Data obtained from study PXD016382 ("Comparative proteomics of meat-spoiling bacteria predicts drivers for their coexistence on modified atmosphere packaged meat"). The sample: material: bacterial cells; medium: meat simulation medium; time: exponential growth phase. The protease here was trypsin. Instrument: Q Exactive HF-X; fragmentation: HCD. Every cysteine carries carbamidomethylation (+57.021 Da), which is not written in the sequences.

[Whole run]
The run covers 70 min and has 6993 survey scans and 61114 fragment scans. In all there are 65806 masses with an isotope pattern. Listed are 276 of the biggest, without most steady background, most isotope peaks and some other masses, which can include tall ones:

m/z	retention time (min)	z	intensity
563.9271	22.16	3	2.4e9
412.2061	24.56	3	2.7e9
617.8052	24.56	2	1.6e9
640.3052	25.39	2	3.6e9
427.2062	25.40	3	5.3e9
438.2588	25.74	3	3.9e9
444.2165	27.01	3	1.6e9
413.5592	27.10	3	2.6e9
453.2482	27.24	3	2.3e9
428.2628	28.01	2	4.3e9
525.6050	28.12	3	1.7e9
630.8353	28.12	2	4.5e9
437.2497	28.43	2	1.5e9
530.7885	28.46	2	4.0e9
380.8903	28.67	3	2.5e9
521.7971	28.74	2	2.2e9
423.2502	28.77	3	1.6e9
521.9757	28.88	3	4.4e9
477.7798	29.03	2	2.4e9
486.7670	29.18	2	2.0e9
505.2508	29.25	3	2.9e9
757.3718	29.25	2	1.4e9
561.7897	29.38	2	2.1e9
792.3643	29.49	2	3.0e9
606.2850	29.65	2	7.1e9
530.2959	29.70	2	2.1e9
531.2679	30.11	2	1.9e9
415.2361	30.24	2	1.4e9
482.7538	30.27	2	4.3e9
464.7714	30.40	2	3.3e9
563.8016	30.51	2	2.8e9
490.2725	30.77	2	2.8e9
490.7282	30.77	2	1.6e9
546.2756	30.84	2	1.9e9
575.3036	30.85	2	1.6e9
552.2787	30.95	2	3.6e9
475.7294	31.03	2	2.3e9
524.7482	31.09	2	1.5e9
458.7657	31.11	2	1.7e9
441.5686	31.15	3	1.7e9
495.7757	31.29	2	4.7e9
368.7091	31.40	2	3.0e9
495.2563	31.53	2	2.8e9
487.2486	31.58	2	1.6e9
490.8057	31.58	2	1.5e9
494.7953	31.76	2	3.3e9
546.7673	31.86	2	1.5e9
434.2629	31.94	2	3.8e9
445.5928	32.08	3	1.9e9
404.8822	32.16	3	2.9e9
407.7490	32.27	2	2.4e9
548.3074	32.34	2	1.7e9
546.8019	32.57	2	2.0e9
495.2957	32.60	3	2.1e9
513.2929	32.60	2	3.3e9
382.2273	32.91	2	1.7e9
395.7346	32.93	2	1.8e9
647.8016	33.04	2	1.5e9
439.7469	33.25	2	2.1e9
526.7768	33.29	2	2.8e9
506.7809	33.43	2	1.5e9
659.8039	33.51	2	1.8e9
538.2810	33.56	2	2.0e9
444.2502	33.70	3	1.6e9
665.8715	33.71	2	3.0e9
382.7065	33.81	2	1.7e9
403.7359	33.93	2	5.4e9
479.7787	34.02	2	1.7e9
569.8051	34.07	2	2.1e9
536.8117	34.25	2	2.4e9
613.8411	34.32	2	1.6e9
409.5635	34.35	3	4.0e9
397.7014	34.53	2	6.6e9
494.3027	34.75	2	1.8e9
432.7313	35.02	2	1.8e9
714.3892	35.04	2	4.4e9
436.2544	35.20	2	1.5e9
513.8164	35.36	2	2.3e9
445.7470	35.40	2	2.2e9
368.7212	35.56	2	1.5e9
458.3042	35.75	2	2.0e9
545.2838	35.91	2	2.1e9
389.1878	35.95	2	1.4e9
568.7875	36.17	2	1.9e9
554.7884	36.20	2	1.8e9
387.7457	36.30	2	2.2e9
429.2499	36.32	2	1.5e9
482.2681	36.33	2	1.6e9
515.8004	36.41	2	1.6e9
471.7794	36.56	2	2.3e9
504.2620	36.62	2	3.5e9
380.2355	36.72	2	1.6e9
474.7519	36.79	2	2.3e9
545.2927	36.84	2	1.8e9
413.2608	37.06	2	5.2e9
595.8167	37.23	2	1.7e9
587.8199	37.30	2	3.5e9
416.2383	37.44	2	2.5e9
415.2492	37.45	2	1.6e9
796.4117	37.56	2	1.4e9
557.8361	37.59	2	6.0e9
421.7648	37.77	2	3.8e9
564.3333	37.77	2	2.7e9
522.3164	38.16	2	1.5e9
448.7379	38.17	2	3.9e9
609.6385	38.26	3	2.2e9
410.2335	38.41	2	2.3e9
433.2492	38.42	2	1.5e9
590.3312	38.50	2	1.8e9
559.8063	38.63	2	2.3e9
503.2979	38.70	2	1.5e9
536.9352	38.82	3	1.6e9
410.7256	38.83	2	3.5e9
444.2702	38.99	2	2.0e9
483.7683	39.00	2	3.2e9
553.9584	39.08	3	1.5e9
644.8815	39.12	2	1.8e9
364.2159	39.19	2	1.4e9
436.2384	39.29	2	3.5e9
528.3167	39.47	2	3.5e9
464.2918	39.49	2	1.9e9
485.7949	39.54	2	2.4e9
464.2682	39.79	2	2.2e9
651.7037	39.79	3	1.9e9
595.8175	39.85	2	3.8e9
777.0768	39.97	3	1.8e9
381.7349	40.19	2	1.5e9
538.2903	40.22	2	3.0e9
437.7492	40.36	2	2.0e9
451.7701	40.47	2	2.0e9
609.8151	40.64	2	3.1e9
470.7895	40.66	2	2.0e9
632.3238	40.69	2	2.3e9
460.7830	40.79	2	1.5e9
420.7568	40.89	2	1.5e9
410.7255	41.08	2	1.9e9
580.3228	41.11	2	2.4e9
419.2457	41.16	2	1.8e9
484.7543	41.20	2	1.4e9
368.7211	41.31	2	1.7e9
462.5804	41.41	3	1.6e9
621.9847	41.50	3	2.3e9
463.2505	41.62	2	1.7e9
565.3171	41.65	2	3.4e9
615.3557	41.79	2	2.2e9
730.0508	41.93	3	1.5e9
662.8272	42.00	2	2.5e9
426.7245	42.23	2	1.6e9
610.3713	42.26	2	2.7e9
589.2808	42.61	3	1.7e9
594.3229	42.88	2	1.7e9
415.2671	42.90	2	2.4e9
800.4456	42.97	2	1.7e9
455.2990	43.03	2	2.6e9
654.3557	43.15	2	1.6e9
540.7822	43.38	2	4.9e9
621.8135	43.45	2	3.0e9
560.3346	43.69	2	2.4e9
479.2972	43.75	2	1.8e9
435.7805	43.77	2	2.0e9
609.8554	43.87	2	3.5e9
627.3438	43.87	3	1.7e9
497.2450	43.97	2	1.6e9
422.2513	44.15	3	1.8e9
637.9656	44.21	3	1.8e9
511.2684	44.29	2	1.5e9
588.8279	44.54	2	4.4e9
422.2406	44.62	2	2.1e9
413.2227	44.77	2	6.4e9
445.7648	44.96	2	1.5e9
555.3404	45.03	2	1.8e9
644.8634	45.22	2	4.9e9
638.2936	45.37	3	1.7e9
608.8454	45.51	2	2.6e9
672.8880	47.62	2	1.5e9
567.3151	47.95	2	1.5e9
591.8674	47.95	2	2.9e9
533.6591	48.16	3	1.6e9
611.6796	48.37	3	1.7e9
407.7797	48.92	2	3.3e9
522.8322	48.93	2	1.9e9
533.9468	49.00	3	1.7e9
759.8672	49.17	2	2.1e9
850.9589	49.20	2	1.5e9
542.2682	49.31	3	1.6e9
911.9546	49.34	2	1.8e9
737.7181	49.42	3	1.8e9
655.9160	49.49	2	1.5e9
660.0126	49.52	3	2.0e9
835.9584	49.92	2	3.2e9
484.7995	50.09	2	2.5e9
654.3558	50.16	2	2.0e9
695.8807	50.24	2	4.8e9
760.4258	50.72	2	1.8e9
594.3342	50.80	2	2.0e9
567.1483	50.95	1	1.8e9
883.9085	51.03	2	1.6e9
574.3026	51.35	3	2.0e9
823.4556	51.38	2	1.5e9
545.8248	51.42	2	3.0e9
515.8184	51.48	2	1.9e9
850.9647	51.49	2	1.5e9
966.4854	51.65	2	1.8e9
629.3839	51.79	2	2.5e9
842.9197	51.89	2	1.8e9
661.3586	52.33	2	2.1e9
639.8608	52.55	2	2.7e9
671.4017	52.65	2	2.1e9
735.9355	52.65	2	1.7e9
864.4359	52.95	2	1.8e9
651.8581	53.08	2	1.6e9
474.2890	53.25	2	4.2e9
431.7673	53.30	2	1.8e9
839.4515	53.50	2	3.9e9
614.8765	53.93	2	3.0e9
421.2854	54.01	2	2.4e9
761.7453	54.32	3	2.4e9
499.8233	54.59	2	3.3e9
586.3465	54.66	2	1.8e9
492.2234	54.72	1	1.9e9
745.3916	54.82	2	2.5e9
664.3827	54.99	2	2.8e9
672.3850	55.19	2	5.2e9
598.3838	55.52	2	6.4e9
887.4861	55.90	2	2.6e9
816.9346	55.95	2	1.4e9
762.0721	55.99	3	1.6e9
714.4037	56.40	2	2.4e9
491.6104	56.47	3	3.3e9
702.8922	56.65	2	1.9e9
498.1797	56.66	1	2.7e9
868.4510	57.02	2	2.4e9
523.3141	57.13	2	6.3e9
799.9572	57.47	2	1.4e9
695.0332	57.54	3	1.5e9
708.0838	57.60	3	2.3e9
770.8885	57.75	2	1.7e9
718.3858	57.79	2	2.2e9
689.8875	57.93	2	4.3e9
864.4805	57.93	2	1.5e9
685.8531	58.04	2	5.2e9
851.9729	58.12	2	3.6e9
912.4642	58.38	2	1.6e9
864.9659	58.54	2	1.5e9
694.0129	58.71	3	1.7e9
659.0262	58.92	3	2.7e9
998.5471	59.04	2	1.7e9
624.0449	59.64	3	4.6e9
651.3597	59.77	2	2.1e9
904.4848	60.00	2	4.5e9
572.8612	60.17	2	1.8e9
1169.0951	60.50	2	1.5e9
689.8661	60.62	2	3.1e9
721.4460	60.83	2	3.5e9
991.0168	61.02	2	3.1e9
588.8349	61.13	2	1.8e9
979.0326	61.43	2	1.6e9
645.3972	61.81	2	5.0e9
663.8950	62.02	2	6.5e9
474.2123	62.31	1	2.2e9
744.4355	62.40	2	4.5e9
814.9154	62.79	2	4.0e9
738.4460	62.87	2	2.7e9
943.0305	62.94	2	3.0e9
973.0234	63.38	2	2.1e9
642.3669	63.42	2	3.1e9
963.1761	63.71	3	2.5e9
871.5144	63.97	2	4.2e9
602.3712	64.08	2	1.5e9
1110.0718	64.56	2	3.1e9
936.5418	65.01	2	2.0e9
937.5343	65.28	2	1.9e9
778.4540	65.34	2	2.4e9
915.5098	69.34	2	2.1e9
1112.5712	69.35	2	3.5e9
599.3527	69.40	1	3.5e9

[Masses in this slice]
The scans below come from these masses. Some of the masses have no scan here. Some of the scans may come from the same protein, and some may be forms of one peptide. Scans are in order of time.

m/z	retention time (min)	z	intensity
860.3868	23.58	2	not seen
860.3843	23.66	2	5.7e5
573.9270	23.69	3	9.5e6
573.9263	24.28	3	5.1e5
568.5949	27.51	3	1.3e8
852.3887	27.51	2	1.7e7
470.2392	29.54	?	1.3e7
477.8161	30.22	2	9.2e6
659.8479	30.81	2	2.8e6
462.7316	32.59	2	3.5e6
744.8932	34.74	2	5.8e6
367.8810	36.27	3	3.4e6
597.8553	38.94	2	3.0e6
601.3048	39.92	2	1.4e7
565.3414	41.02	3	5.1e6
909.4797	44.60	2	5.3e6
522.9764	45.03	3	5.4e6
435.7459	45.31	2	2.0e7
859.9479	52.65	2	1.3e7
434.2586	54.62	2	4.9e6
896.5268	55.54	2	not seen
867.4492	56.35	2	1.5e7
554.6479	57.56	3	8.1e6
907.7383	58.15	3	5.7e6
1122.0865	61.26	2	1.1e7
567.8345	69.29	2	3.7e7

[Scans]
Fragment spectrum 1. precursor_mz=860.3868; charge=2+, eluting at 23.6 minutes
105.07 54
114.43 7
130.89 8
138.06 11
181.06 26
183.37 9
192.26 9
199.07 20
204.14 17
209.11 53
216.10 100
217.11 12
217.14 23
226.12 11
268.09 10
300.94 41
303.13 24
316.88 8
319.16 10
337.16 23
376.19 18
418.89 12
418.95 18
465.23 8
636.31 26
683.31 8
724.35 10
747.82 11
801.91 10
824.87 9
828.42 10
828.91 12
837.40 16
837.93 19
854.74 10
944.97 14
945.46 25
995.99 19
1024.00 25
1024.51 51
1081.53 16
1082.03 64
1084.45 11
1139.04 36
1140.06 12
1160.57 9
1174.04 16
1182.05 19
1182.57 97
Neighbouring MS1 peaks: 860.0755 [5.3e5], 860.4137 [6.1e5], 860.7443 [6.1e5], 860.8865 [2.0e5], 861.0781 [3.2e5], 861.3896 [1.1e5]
Likeliest peptide: AHQQM(ox)AEASNPYGDGK
Conf.: high, 90%
Alternatives: none found
Marked peaks: 204.14: y2, 209.11: b2, 319.16: y3, 337.16: b3, 376.19: y4, 465.23: b4, 636.31: y6, 683.31: b6, 747.82: y14-NH3^2, 824.87: y15^2, 1084.45: b10

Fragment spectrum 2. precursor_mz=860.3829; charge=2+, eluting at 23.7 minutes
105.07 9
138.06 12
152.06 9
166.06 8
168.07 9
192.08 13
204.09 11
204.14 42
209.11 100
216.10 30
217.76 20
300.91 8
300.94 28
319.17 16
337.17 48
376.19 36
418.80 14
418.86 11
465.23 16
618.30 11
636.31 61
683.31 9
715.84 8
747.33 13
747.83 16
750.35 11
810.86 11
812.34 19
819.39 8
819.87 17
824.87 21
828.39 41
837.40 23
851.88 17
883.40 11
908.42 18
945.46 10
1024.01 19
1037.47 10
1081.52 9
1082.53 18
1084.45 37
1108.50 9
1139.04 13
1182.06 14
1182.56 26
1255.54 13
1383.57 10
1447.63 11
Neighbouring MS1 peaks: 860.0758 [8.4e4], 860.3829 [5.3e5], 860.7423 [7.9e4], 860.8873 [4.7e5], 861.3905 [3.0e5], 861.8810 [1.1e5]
The same precursor as scan 1 and at about the same time. Recurring here: that scan's b4, b6, b10, y2, y3, y4, y6 and y15^2.
Likeliest peptide: AHQQM(ox)AEASNPYGDGK
Conf.: very high, 99%
Alternatives: none found
Marked peaks: 204.14: y2, 209.11: b2, 319.17: y3, 337.17: b3, 376.19: y4, 465.23: b4, 618.30: y6-H2O, 636.31: y6, 683.31: b6, 747.33: y14-H2O^2, 747.83: y14-NH3^2, 750.35: y7, 812.34: b7, 824.87: y15^2, 828.39: prec-CH4SO^2, 837.40: y8, 851.88: prec-NH3^2, 883.40: b8, 908.42: y9, 1037.47: y10, 1084.45: b10, 1108.50: y11, 1255.54: y12, 1383.57: y13

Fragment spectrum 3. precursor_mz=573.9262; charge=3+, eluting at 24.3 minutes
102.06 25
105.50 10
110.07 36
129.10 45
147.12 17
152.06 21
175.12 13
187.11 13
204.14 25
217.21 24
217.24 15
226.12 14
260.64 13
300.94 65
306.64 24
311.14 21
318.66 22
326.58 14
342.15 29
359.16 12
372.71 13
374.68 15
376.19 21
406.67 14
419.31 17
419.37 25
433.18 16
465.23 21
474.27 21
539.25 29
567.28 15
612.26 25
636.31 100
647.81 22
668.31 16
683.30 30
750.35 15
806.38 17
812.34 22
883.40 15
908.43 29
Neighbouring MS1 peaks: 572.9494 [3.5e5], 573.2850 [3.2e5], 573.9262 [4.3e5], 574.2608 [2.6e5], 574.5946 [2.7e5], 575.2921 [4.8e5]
Same neutral mass as scan 1, in a different charge state. The peaks in common include that scan's b4, b6, y2, y4 and y6.
Likeliest peptide: AHQQM(ox)AEASNPYGDGK
Conf.: very high, 99%
Alternatives: none found
Marked peaks: 102.06: immonium E, 110.07: immonium H, 129.10: y1-H2O, 147.12: y1, 187.11: y2-NH3, 204.14: y2, 306.64: b5^2, 318.66: y6^2, 342.15: b6^2, 359.16: y4-NH3, 376.19: y4, 406.67: b7^2, 433.18: PYGD internal, 465.23: b4, 539.25: y5, 612.26: b5, 636.31: y6, 683.30: b6, 750.35: y7, 812.34: b7, 908.43: y9

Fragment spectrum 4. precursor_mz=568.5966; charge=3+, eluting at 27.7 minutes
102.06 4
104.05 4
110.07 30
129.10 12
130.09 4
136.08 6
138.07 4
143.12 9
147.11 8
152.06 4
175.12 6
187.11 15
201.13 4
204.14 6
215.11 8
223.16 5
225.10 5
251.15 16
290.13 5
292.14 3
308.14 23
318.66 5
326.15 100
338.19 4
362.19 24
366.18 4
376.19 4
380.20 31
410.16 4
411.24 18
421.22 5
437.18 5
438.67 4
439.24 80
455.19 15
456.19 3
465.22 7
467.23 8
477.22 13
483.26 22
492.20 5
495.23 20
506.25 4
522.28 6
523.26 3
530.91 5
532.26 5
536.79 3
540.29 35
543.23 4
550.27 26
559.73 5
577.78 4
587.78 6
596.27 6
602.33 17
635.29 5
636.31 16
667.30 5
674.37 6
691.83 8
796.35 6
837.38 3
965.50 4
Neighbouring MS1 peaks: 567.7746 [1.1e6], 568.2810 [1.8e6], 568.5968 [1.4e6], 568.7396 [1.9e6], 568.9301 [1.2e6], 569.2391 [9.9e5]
Relative to scan 2, this peptide measures about 15.98 Da lighter. Shared peaks include scan 2's b4, y2, y4, y6 and y8. Shifted by that mass: scan 2's b7 to 796.35.
Likeliest peptide: AHQQMAEASNPYGDGK
Conf.: very high, 99%
Alternatives: none found
Marked peaks: 102.06: immonium E, 104.05: immonium M, 110.07: immonium H, 129.10: y1-H2O, 130.09: y1-NH3, 136.08: immonium Y, 147.11: y1, 187.11: y2-NH3, 204.14: y2, 290.13: b5-NH3^2, 318.66: y6^2, 376.19: y4, 465.22: b4, 596.27: b5, 636.31: y6, 667.30: b6, 796.35: b7, 837.38: y8

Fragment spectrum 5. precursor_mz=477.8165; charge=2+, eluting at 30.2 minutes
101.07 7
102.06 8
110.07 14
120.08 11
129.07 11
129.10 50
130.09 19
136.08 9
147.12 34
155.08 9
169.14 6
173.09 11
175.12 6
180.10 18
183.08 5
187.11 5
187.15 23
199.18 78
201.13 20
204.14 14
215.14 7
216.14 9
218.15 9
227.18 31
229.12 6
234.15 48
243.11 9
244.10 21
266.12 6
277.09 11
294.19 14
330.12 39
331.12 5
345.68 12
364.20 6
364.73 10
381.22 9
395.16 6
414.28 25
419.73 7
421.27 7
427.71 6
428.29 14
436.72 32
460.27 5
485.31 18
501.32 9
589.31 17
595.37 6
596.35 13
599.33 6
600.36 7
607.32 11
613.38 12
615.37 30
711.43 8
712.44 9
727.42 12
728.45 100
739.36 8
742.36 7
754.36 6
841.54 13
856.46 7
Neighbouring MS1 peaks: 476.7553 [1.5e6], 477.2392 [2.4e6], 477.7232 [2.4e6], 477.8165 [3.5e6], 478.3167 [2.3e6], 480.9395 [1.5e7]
Likeliest peptide: IILNTRPK
Conf.: very high, 99%
Alternatives: none found
Marked peaks: 129.10: y1-H2O, 130.09: y1-NH3, 147.12: y1, 199.18: a2, 227.18: b2, 364.73: y6^2, 421.27: y7^2, 501.32: y4, 615.37: y5, 711.43: y6-NH3, 728.45: y6, 841.54: y7

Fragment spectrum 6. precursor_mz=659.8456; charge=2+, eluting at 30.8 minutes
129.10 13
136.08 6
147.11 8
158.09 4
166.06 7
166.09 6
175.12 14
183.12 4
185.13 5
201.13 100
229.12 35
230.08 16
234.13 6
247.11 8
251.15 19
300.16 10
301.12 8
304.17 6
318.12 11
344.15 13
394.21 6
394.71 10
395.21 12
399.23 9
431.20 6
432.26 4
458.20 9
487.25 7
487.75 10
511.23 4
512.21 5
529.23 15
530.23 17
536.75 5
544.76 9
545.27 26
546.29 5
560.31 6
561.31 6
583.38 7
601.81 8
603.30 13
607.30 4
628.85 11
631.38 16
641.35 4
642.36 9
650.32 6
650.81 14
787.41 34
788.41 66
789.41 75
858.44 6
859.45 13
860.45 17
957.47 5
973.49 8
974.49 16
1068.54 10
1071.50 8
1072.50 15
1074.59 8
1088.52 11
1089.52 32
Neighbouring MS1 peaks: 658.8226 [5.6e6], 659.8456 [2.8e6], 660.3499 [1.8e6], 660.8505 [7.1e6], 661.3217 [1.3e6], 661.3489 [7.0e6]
Likeliest peptide: LHEETNAYLTK
Conf.: high, 90%
Alternatives: none found
Marked peaks: 129.10: y1-H2O, 136.08: immonium Y, 147.11: y1, 251.15: b2, 603.30: y10^2, 1068.54: y9

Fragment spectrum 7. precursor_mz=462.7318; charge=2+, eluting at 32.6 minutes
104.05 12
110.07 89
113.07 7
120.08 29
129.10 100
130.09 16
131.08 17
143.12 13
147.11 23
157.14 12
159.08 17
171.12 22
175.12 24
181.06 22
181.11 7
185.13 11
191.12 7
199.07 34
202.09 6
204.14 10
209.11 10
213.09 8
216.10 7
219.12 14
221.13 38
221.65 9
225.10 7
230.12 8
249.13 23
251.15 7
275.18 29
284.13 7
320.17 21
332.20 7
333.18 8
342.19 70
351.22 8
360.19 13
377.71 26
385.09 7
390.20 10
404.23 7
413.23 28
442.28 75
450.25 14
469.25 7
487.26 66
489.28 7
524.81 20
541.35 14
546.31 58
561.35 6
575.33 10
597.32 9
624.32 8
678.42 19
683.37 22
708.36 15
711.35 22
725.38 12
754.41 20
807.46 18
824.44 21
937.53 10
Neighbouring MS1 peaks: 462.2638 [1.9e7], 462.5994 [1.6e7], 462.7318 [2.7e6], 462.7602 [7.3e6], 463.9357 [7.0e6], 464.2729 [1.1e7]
Likeliest peptide: unknown

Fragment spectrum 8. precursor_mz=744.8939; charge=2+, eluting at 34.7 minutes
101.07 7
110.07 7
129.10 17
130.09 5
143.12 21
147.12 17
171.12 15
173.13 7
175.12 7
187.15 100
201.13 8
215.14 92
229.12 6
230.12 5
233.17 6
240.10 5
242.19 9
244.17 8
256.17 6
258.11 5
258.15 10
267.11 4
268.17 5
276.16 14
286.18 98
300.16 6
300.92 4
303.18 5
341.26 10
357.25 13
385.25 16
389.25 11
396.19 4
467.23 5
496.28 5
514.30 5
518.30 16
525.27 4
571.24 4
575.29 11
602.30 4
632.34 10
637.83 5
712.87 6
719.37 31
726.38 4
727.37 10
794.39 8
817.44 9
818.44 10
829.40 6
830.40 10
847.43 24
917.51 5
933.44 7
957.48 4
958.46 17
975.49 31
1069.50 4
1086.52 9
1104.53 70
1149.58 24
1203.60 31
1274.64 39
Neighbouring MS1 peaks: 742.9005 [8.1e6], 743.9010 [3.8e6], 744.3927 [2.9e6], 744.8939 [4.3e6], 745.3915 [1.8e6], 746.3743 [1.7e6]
Likeliest peptide: TLAVEQQSNEIEK
Conf.: very high, 99%
Alternatives: none found
Marked peaks: 101.07: immonium Q, 129.10: y1-H2O, 130.09: y1-NH3, 143.12: AV-CO internal, 147.12: y1, 171.12: AV internal, 187.15: a2, 201.13: VE-CO internal, 215.14: b2, 229.12: VE internal, 230.12: EQ-CO internal, 240.10: EQ-H2O internal, 258.11: EQ internal, 258.15: y2-H2O, 268.17: b3-H2O, 276.16: y2, 286.18: b3, 300.16: AVE internal, 357.25: a4, 385.25: b4, 389.25: y3, 496.28: b5-H2O, 602.30: y10^2, 632.34: y5, 637.83: y11^2, 719.37: y6, 830.40: y7-NH3, 847.43: y7, 957.48: y8-H2O, 958.46: y8-NH3, 975.49: y8, 1086.52: y9-H2O, 1104.53: y9, 1203.60: y10, 1274.64: y11

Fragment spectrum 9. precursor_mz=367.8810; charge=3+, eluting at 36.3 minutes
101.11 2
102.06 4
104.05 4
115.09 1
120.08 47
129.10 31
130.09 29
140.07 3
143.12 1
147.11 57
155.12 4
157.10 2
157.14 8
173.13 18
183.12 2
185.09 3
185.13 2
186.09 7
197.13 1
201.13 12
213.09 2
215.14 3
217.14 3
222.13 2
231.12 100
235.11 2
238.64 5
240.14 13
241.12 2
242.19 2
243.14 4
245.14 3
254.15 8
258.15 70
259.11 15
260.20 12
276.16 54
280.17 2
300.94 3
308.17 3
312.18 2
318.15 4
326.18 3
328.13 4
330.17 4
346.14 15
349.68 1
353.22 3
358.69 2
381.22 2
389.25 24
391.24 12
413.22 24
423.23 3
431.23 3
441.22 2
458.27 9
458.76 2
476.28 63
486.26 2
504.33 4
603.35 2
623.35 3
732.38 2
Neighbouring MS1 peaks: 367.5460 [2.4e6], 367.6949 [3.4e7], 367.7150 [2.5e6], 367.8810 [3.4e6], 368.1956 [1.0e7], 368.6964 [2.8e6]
Likeliest peptide: IAALDHYAVK as its M+1 isotope
Conf.: low, 40%
Alternatives: none found
Marked peaks: 101.11: immonium K, 129.10: y1-H2O, 130.09: y1-NH3, 147.11: y1, 157.14: a2, 185.13: b2, 458.76: y8^2, 732.38: y6

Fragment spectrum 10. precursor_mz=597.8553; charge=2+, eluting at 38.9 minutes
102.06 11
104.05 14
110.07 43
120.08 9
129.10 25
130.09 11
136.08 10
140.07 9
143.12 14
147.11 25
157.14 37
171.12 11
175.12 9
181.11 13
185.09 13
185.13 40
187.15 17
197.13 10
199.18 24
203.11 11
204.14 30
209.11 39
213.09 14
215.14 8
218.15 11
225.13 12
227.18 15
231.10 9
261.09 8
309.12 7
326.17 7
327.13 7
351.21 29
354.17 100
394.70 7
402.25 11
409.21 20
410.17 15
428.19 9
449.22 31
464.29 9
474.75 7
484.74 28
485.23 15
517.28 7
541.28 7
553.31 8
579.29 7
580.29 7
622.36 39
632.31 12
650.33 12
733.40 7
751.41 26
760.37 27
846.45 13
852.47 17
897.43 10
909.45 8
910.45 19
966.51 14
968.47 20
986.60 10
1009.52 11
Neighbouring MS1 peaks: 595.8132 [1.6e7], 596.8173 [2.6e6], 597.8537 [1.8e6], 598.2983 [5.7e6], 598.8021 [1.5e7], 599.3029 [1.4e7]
Likeliest peptide: HALQEAITLAK
Conf.: very high, 99%
Alternatives: none found
Marked peaks: 102.06: immonium E, 110.07: immonium H, 129.10: y1-H2O, 130.09: y1-NH3, 147.11: y1, 181.11: a2, 209.11: b2, 218.15: y2, 579.29: b5, 846.45: b8-H2O, 986.60: y9
Another precursor seems to contribute: ETNTEGTLFGK/2 at m/z 598.80, with 204.14: y2, 231.10: b2, 351.21: y3, 464.29: y4, 622.36: y6, 751.41: y7, 966.51: y9

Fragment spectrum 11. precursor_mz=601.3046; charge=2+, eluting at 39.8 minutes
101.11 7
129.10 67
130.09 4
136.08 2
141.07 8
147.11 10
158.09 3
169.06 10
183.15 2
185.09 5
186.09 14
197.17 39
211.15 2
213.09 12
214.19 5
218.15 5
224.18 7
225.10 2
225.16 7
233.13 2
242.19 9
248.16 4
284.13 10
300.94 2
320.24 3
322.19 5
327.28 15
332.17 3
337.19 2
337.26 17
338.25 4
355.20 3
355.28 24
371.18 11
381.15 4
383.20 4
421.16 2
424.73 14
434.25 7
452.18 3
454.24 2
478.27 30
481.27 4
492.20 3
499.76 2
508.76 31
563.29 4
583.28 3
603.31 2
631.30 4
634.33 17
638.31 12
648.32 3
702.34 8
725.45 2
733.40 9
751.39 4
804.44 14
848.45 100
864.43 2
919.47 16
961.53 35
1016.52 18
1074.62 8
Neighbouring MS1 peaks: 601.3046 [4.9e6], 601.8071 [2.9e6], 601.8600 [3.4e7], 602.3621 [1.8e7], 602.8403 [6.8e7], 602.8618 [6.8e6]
Likeliest peptide: ANPDAVAEWTK
Conf.: very high, 99%
Alternatives: none found
Marked peaks: 101.11: immonium K, 129.10: y1-H2O, 130.09: y1-NH3, 147.11: y1, 158.09: a2, 169.06: b2-NH3, 186.09: b2, 248.16: y2, 284.13: PDA internal, 381.15: b4-NH3, 383.20: PDAV internal, 434.25: y3, 452.18: b5-NH3, 454.24: PDAVA internal, 499.76: y9-H2O^2, 508.76: y9^2, 563.29: y4, 583.28: PDAVAE internal, 634.33: y5, 733.40: y6, 804.44: y7, 919.47: y8, 1016.52: y9
Another precursor seems to contribute: KIIPLCPYAK/2 at m/z 601.86, with 218.15: y2, 242.19: b2, 355.28: b3, 478.27: y4, 638.31: y5, 725.45: b6, 848.45: y7, 961.53: y8, 1074.62: y9

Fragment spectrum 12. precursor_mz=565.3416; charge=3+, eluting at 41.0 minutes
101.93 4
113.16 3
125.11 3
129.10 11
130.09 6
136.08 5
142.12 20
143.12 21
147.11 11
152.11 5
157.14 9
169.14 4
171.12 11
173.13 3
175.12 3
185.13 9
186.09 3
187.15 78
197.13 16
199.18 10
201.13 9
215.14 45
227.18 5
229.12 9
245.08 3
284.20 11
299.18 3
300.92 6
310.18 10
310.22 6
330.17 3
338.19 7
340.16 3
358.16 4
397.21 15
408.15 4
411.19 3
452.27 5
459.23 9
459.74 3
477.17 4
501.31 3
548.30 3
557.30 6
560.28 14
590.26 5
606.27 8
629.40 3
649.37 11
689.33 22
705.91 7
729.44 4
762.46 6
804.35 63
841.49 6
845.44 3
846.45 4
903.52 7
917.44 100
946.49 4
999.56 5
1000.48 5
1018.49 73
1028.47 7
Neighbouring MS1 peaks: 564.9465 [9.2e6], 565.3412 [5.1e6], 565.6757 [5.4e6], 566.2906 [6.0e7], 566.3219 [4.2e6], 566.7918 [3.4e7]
Likeliest peptide: GILIANLGTPDKPEKK
Conf.: high, 90%
Alternatives: none found
Marked peaks: 129.10: y1-H2O, 130.09: y1-NH3, 143.12: a2, 147.11: y1, 171.12: b2, 284.20: b3, 501.31: y4, 629.40: y5, 649.37: y12^2, 705.91: y13^2, 762.46: y14^2, 841.49: y7, 999.56: y9
Another precursor seems to contribute: ITIDEYSYK/2 at m/z 566.29, with 215.14: b2, 310.18: y2, 397.21: y3, 560.28: y4, 689.33: y5, 804.35: y6, 917.44: y7, 1018.49: y8

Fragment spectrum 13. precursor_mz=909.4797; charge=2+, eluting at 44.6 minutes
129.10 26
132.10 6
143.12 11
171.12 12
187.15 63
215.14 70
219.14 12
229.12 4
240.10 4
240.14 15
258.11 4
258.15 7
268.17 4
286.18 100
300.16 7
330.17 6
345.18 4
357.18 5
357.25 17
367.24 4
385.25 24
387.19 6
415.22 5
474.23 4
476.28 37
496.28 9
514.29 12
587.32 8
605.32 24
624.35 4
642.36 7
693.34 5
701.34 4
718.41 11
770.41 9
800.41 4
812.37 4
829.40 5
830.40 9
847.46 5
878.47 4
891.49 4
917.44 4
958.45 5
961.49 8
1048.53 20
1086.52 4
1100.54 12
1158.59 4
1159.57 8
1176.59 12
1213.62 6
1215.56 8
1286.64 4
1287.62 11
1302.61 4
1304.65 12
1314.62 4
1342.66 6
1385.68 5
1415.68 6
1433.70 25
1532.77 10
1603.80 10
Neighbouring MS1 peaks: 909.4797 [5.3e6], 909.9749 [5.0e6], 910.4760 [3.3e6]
Compared with scan 8, the neutral mass is about 329.17 Da heavier. Recurring here: scan 8's b2, b3 and b4. Shifted by that mass: that scan's y1 to 476.28 (y4 here), y2 to 605.32 (y5 here), y3 to 718.41 (y6 here), y5 to 961.49 (y8 here), y6 to 1048.53 (y9 here).
Likeliest peptide: TLAVEQQSNEIEKESL
Conf.: high, 90%
Alternatives: none found
Marked peaks: 132.10: y1, 143.12: AV-CO internal, 171.12: AV internal, 187.15: a2, 215.14: b2, 219.14: y2, 229.12: VE internal, 240.14: EK-H2O internal, 258.11: EQ internal, 258.15: EK internal, 268.17: b3-H2O, 286.18: b3, 300.16: AVE internal, 330.17: y3-H2O, 345.18: KES internal, 357.18: VEQ internal, 357.25: a4, 367.24: b4-H2O, 385.25: b4, 387.19: EKE internal, 474.23: EKES internal, 476.28: y4, 496.28: b5-H2O, 514.29: b5, 605.32: y5, 624.35: b6-H2O, 642.36: b6, 718.41: y6, 770.41: b7, 800.41: b14^2, 847.46: y7, 961.49: y8, 1048.53: y9, 1100.54: b10, 1159.57: y10-NH3, 1176.59: y10, 1213.62: b11, 1286.64: y11-H2O, 1287.62: y11-NH3, 1304.65: y11, 1342.66: b12, 1415.68: y12-H2O, 1433.70: y12, 1532.77: y13, 1603.80: y14

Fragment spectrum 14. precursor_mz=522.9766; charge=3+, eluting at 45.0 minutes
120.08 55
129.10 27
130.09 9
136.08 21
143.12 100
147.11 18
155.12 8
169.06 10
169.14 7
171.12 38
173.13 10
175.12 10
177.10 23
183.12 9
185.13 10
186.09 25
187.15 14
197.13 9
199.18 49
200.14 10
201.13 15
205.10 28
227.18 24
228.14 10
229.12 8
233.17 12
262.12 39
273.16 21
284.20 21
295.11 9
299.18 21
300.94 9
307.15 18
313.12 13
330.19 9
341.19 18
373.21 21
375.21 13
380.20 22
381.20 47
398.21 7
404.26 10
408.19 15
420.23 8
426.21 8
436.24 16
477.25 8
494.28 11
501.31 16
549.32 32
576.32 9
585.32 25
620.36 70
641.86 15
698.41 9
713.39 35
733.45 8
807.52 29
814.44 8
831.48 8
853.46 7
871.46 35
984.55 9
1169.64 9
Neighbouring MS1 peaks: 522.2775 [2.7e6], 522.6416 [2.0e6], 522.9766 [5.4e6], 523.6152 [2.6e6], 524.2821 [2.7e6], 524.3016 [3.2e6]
Likeliest peptide: GILIANLGTPDKPEK as its M+1 isotope
Conf.: moderate, 70%
Alternatives: GILLANLGTPDKPEK as its M+1 isotope [very low, 25%]
I/L variants: identical fragment masses.
Marked peaks, taking the likeliest candidate: 129.10: y1-H2O, 130.09: y1-NH3, 143.12: a2, 147.11: y1, 171.12: b2, 284.20: b3, 299.18: IAN internal, 341.19: PDK internal, 373.21: y3, 436.24: y8^2, 501.31: y4, 576.32: y11-H2O^2, 585.32: y11^2, 641.86: y12^2, 698.41: y13^2, 713.39: y6, 814.44: y7, 853.46: y8-H2O, 871.46: y8, 984.55: y9, 1169.64: y11

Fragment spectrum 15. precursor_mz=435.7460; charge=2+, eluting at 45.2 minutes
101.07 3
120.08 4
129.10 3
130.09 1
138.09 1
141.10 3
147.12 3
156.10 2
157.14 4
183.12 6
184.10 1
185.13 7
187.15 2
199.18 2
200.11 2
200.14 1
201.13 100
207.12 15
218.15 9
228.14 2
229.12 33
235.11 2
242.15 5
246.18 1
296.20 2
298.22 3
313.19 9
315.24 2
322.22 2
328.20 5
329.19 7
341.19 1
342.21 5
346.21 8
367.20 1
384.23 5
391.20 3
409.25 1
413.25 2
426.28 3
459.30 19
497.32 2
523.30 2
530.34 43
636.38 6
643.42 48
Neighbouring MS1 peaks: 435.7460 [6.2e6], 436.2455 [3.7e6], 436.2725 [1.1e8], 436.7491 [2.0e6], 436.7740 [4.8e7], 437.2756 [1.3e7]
Likeliest peptide: SFLNYVK
Conf.: high, 90%
Alternatives: none found
Marked peaks: 120.08: immonium F, 129.10: y1-H2O, 130.09: y1-NH3, 147.12: y1, 207.12: a2, 235.11: b2, 246.18: y2, 409.25: y3, 523.30: y4, 636.38: y5
Another precursor seems to contribute: DLLALQAK/2 at m/z 436.27, with 218.15: y2, 229.12: b2, 342.21: b3, 346.21: y3, 413.25: b4, 459.30: y4, 530.34: y5, 643.42: y6

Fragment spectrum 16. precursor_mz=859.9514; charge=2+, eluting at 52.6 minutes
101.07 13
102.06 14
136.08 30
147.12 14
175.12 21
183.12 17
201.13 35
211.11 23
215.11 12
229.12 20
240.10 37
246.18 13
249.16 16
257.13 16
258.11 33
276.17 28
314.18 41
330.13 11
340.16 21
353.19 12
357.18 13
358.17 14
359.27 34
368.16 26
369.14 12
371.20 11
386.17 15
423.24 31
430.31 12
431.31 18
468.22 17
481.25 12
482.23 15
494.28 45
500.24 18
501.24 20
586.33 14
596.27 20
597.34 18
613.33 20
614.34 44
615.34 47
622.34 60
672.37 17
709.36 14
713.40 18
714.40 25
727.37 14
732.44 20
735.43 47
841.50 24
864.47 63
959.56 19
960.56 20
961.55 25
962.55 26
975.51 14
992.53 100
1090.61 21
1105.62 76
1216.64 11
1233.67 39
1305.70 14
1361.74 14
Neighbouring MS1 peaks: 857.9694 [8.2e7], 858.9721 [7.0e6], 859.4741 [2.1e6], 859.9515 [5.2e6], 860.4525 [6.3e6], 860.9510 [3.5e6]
Likeliest peptide: EVEQQLQEIQAFTR
Conf.: very high, 99%
Alternatives: none found
Marked peaks: 101.07: immonium Q, 102.06: a1, 175.12: y1, 201.13: a2, 211.11: b2-H2O, 229.12: b2, 240.10: EQ-H2O internal, 257.13: QQ internal, 258.11: EQ internal, 276.17: y2, 340.16: b3-H2O, 353.19: LQE-H2O internal, 357.18: VEQ internal, 358.17: b3, 368.16: EQQ-H2O internal, 371.20: LQE internal, 386.17: EQQ internal, 423.24: y3, 468.22: b4-H2O, 494.28: y4, 596.27: b5-H2O, 622.34: y5, 672.37: y11-H2O^2, 709.36: b6-H2O, 727.37: b6, 735.43: y6, 864.47: y7, 975.51: y8-NH3, 992.53: y8, 1105.62: y9, 1216.64: y10-NH3, 1233.67: y10, 1361.74: y11
Another precursor seems to contribute: VDVVSQMVSANQTLVK/2 at m/z 859.47, with 147.12: y1, 215.11: b2, 246.18: y2, 314.18: b3, 359.27: y3, 959.56: y9, 1090.61: y10, 1305.70: y12

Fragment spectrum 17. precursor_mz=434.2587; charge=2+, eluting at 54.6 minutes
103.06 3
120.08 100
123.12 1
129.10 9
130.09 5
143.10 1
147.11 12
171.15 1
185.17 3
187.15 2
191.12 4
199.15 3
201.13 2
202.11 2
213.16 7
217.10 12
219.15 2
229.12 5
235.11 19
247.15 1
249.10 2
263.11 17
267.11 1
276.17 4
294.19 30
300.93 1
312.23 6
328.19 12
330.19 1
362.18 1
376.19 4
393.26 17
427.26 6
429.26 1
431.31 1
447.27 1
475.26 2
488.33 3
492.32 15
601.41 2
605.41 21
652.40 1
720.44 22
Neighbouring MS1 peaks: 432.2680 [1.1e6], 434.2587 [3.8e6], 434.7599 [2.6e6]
Likeliest peptide: FDIVVFK
Conf.: very high, 99%
Alternatives: none found
Marked peaks: 120.08: immonium F, 129.10: y1-H2O, 130.09: y1-NH3, 147.11: y1, 171.15: VV-CO internal, 185.17: IV-CO internal, 199.15: VV internal, 201.13: DI-CO internal, 213.16: IV internal, 219.15: VF-CO internal, 229.12: DI internal, 235.11: a2, 247.15: VF internal, 263.11: b2, 276.17: y2-H2O, 294.19: y2, 312.23: IVV internal, 328.19: DIV internal, 376.19: b3, 393.26: y3, 427.26: DIVV internal, 475.26: b4, 492.32: y4, 605.41: y5, 720.44: y6

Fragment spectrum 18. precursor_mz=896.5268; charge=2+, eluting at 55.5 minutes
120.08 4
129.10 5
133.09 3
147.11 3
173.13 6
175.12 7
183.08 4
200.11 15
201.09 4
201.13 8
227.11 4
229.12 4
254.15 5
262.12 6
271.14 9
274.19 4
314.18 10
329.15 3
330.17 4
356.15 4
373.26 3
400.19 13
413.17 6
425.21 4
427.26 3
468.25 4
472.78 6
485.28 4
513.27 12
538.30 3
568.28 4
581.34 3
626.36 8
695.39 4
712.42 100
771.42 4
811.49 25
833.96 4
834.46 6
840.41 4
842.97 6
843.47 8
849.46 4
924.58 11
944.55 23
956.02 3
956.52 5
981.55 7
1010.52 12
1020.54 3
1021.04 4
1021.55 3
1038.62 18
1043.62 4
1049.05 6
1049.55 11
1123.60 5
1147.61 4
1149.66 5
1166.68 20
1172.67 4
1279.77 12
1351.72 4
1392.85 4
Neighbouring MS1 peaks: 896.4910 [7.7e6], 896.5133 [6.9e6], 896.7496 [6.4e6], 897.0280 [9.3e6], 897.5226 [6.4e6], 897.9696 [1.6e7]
Likeliest peptide: AQAELLQNLVPNQVVR
Conf.: high, 90%
Alternatives: none found
Marked peaks: 175.12: y1, 183.08: b2-NH3, 200.11: b2, 201.09: AE internal, 271.14: b3, 274.19: y2, 314.18: AEL internal, 329.15: QAE internal, 373.26: y3, 400.19: b4, 427.26: AELL internal, 485.28: a5, 513.27: b5, 626.36: b6, 695.39: y6-NH3, 712.42: y6, 811.49: y7, 924.58: y8, 981.55: b9, 1038.62: y9, 1149.66: y10-NH3, 1166.68: y10, 1279.77: y11, 1392.85: y12

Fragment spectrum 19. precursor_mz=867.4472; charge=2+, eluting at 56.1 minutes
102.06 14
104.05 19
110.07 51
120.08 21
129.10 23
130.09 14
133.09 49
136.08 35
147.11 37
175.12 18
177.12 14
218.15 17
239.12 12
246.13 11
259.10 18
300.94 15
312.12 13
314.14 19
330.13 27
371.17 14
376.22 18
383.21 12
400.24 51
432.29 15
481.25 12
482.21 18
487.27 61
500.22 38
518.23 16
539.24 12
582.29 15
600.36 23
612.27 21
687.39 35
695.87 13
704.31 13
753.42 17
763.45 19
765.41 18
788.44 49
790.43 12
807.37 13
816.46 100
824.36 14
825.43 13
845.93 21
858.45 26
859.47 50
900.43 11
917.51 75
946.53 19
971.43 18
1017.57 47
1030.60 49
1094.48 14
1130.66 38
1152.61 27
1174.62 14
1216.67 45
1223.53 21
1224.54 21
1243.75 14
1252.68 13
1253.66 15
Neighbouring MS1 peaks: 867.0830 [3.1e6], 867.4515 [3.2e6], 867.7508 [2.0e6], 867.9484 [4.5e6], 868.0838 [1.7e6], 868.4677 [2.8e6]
Likeliest peptide: FGPSEWLTPATDATLK
Conf.: high, 90%
Alternatives: none found
Marked peaks: 102.06: immonium E, 120.08: immonium F, 129.10: y1-H2O, 130.09: y1-NH3, 147.11: y1, 314.14: PSE internal, 432.29: y4, 500.22: b5-H2O, 518.23: b5, 704.31: b6, 765.41: y14^2, 816.46: y8, 858.45: prec-H2O^2, 900.43: b8-H2O, 917.51: y9, 1030.60: y10, 1216.67: y11

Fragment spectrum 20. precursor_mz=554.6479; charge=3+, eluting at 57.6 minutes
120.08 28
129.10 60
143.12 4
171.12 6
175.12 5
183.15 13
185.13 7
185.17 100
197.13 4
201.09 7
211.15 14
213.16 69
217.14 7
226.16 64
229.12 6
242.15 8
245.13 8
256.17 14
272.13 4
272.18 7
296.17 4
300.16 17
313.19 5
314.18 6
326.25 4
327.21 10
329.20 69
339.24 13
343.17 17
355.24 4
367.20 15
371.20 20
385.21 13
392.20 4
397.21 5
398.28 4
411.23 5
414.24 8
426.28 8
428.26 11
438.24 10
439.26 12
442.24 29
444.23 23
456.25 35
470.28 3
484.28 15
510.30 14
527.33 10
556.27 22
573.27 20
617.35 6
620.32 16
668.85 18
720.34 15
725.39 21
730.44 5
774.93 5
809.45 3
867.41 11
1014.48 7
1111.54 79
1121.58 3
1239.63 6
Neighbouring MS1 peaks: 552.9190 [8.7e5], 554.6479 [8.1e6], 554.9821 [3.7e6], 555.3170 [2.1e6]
Likeliest peptide: IVLPKPFFFEN(deam)GPR
Conf.: very high, 99%
Alternatives: none found
Marked peaks: 120.08: immonium F, 175.12: y1, 183.15: LP-CO internal, 185.17: a2, 211.15: LP internal, 213.16: b2, 217.14: PF-CO internal, 226.16: PK internal, 245.13: PF internal, 272.18: y2, 326.25: b3, 329.20: y3, 339.24: LPK internal, 392.20: PFF internal, 444.23: y4, 470.28: PKPF internal, 556.27: y9^2, 573.27: y5, 617.35: PKPFF internal, 620.32: y10^2, 668.85: y11^2, 720.34: y6, 725.39: y12^2, 774.93: y13^2, 867.41: y7, 1014.48: y8, 1111.54: y9, 1239.63: y10

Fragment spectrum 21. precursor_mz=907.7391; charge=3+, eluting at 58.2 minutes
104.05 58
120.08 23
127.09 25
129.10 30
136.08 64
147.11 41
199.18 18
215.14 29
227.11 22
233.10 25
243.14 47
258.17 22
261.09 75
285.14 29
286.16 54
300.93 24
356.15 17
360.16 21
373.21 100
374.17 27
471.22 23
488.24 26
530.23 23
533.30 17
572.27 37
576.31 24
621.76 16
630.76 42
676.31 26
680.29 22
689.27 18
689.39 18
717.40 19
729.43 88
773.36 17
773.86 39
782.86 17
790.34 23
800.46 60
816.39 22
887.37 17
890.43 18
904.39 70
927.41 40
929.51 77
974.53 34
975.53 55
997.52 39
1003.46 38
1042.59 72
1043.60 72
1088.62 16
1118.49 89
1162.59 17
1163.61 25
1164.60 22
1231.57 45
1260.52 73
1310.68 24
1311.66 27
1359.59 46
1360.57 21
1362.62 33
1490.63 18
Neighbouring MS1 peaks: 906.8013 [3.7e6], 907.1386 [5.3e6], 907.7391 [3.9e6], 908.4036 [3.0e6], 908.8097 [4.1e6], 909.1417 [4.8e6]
Likeliest peptide: FHWTPEEMSDVMLDVNNGMDPEK
Conf.: very high, 99%
Alternatives: none found
Marked peaks: 104.05: immonium M, 120.08: immonium F, 129.10: y1-H2O, 147.11: y1, 227.11: b3-H2O^2, 233.10: EM-CO internal, 261.09: EM internal, 285.14: b2, 356.15: PEE internal, 360.16: MLD internal, 373.21: y3, 471.22: b3, 488.24: y4, 572.27: b4, 621.76: b10-H2O^2, 630.76: b10^2, 676.31: y6, 680.29: b11^2, 790.34: y7, 887.37: y8-NH3, 904.39: y8, 927.41: b7, 1003.46: y9, 1118.49: y10, 1231.57: y11, 1260.52: b10, 1359.59: b11, 1362.62: y12, 1490.63: b12

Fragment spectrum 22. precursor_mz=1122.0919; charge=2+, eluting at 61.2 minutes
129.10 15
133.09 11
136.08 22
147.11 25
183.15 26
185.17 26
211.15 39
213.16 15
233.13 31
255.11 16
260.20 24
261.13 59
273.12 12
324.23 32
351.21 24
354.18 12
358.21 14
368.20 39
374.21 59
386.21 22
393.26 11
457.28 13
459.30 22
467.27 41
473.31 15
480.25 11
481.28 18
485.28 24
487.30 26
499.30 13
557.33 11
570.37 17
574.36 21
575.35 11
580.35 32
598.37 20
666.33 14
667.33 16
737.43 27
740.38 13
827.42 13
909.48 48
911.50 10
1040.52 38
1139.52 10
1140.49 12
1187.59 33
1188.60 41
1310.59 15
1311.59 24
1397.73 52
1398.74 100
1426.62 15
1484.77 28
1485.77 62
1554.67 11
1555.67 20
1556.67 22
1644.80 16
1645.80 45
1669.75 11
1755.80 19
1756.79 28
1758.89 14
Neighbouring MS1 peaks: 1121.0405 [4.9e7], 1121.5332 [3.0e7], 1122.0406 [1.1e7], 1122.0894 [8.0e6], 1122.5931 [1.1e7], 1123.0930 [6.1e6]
Likeliest peptide: VLGGGTLCSPIFMGDYTNVLK as its M+1 isotope
Conf.: high, 90%
Alternatives: none found
Marked peaks: 129.10: y1-H2O, 136.08: immonium Y, 147.11: y1, 185.17: a2, 213.16: b2, 260.20: y2, 273.12: GGGT internal, 457.28: a6, 467.27: b6-H2O, 473.31: y4, 485.28: b6, 570.37: a7, 574.36: y5, 580.35: b7-H2O, 598.37: b7, 737.43: y6, 740.38: b8-H2O, 827.42: b9-H2O, 909.48: y8, 1040.52: y9, 1187.59: y10, 1188.60: y10 13C, 1397.73: y12, 1398.74: y12 13C, 1484.77: y13, 1485.77: y13 13C, 1644.80: y14, 1645.80: y14 13C
Another precursor seems to contribute: YPIISIEDGLDENDWEGFK/2 at m/z 1120.54, with 261.13: b2, 351.21: y3, 374.21: b3, 480.25: y4, 487.30: b4, 666.33: y5

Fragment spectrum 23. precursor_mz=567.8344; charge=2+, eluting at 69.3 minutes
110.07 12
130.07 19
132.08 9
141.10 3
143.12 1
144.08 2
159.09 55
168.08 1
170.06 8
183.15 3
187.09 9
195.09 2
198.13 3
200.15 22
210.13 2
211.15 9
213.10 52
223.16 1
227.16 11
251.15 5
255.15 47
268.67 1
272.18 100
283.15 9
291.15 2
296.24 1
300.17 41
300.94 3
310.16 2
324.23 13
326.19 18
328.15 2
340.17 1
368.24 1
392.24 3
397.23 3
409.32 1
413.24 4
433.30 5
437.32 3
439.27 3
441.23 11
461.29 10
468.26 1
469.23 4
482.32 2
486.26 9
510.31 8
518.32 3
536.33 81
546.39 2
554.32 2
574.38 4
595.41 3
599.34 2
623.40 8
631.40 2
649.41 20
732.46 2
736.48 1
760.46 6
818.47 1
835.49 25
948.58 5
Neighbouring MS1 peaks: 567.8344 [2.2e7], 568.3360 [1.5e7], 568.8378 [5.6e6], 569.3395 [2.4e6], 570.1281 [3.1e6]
Likeliest peptide: WLWLPLLHG
Conf.: very high, 99%
Alternatives: none found
Marked peaks: 110.07: immonium H, 159.09: immonium W, 183.15: LP-CO internal, 195.09: y2-H2O, 211.15: LP internal, 213.10: y2, 223.16: LH-CO internal, 251.15: LH internal, 268.67: y5^2, 272.18: a2, 300.17: b2, 324.23: LPL internal, 326.19: y3, 397.23: WLP internal, 437.32: LPLL internal, 439.27: y4, 461.29: PLLH internal, 486.26: b3, 510.31: LWLP internal, 536.33: y5, 599.34: b4, 649.41: y6, 835.49: y7, 948.58: y8

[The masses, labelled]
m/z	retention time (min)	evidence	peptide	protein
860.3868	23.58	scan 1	AHQQM(ox)AEASNPYGDGK	UDP-N-acetylglucosamine 2-epimerase (non-hydrolyzing) (A0A7Z8D0H6)
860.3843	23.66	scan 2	AHQQM(ox)AEASNPYGDGK	UDP-N-acetylglucosamine 2-epimerase (non-hydrolyzing) (A0A7Z8D0H6)
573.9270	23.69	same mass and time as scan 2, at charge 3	AHQQM(ox)AEASNPYGDGK	UDP-N-acetylglucosamine 2-epimerase (non-hydrolyzing) (A0A7Z8D0H6)
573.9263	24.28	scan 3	AHQQM(ox)AEASNPYGDGK	UDP-N-acetylglucosamine 2-epimerase (non-hydrolyzing) (A0A7Z8D0H6)
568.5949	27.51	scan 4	AHQQMAEASNPYGDGK	UDP-N-acetylglucosamine 2-epimerase (non-hydrolyzing) (A0A7Z8D0H6)
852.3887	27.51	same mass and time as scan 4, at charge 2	AHQQMAEASNPYGDGK	UDP-N-acetylglucosamine 2-epimerase (non-hydrolyzing) (A0A7Z8D0H6)
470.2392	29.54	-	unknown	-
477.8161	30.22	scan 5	IILNTRPK	cpfC
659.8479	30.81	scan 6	LHEETNAYLTK	Universal stress protein (A0AAW8RCI8)
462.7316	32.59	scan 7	unknown	-
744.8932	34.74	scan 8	TLAVEQQSNEIEK	cpfC
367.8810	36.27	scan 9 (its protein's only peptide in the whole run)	IAALDHYAVK as its M+1 isotope (only a guess)	LysR family transcriptional regulator (A0AAW8RA60), if the peptide is right (rests on one peptide)
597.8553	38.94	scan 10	HALQEAITLAK	Universal stress protein (A0AAW8RCI8)
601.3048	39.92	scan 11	ANPDAVAEWTK	Glycine/betaine ABC transporter (A0A5F0MCJ6)
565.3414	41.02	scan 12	GILIANLGTPDKPEKK	cpfC
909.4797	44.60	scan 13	TLAVEQQSNEIEKESL	cpfC
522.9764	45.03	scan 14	GILIANLGTPDKPEK as its M+1 isotope (I or L uncertain)	cpfC
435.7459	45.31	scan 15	SFLNYVK	Alpha/beta fold hydrolase (A0AAW8RBY9)
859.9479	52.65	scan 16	EVEQQLQEIQAFTR	a variant or close relative of Alpha/beta fold hydrolase (A0AAW8RBY9)
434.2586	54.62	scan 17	FDIVVFK	lepB
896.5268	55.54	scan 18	AQAELLQNLVPNQVVR	cpfC
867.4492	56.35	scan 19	FGPSEWLTPATDATLK	cpfC
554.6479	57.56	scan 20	IVLPKPFFFEN(deam)GPR	Alpha/beta fold hydrolase (A0AAW8RBY9)
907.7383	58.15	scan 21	FHWTPEEMSDVMLDVNNGMDPEK	Glycine/betaine ABC transporter (A0A5F0MCJ6)
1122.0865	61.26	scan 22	VLGGGTLCSPIFMGDYTNVLK as its M+1 isotope	-
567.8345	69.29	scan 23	WLWLPLLHG	cpfC

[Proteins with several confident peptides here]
- Scans 5, 8, 12, 13, 14, 18, 19 and 23: 8 peptides of Coproporphyrin III ferrochelatase (cpfC, A0A7Z8CZZ4). These scans cover residues 9-24, 45-61, 84-99, 236-251 and 313-328 of its 328 residues.
- Scans 6 and 10: 2 peptides of Universal stress protein (MX635_02815, A0AAW8RCI8). These scans cover residues 15-25 and 58-68 of its 139 residues.
- Scans 11 and 21: 2 peptides of Glycine/betaine ABC transporter (CKN69_11010, A0A5F0MCJ6). These scans cover residues 144-166 and 174-184 of its 295 residues.
- Scans 15, 16 and 20: 3 peptides of Alpha/beta fold hydrolase (MX635_08340, A0AAW8RBY9) or of its close relatives.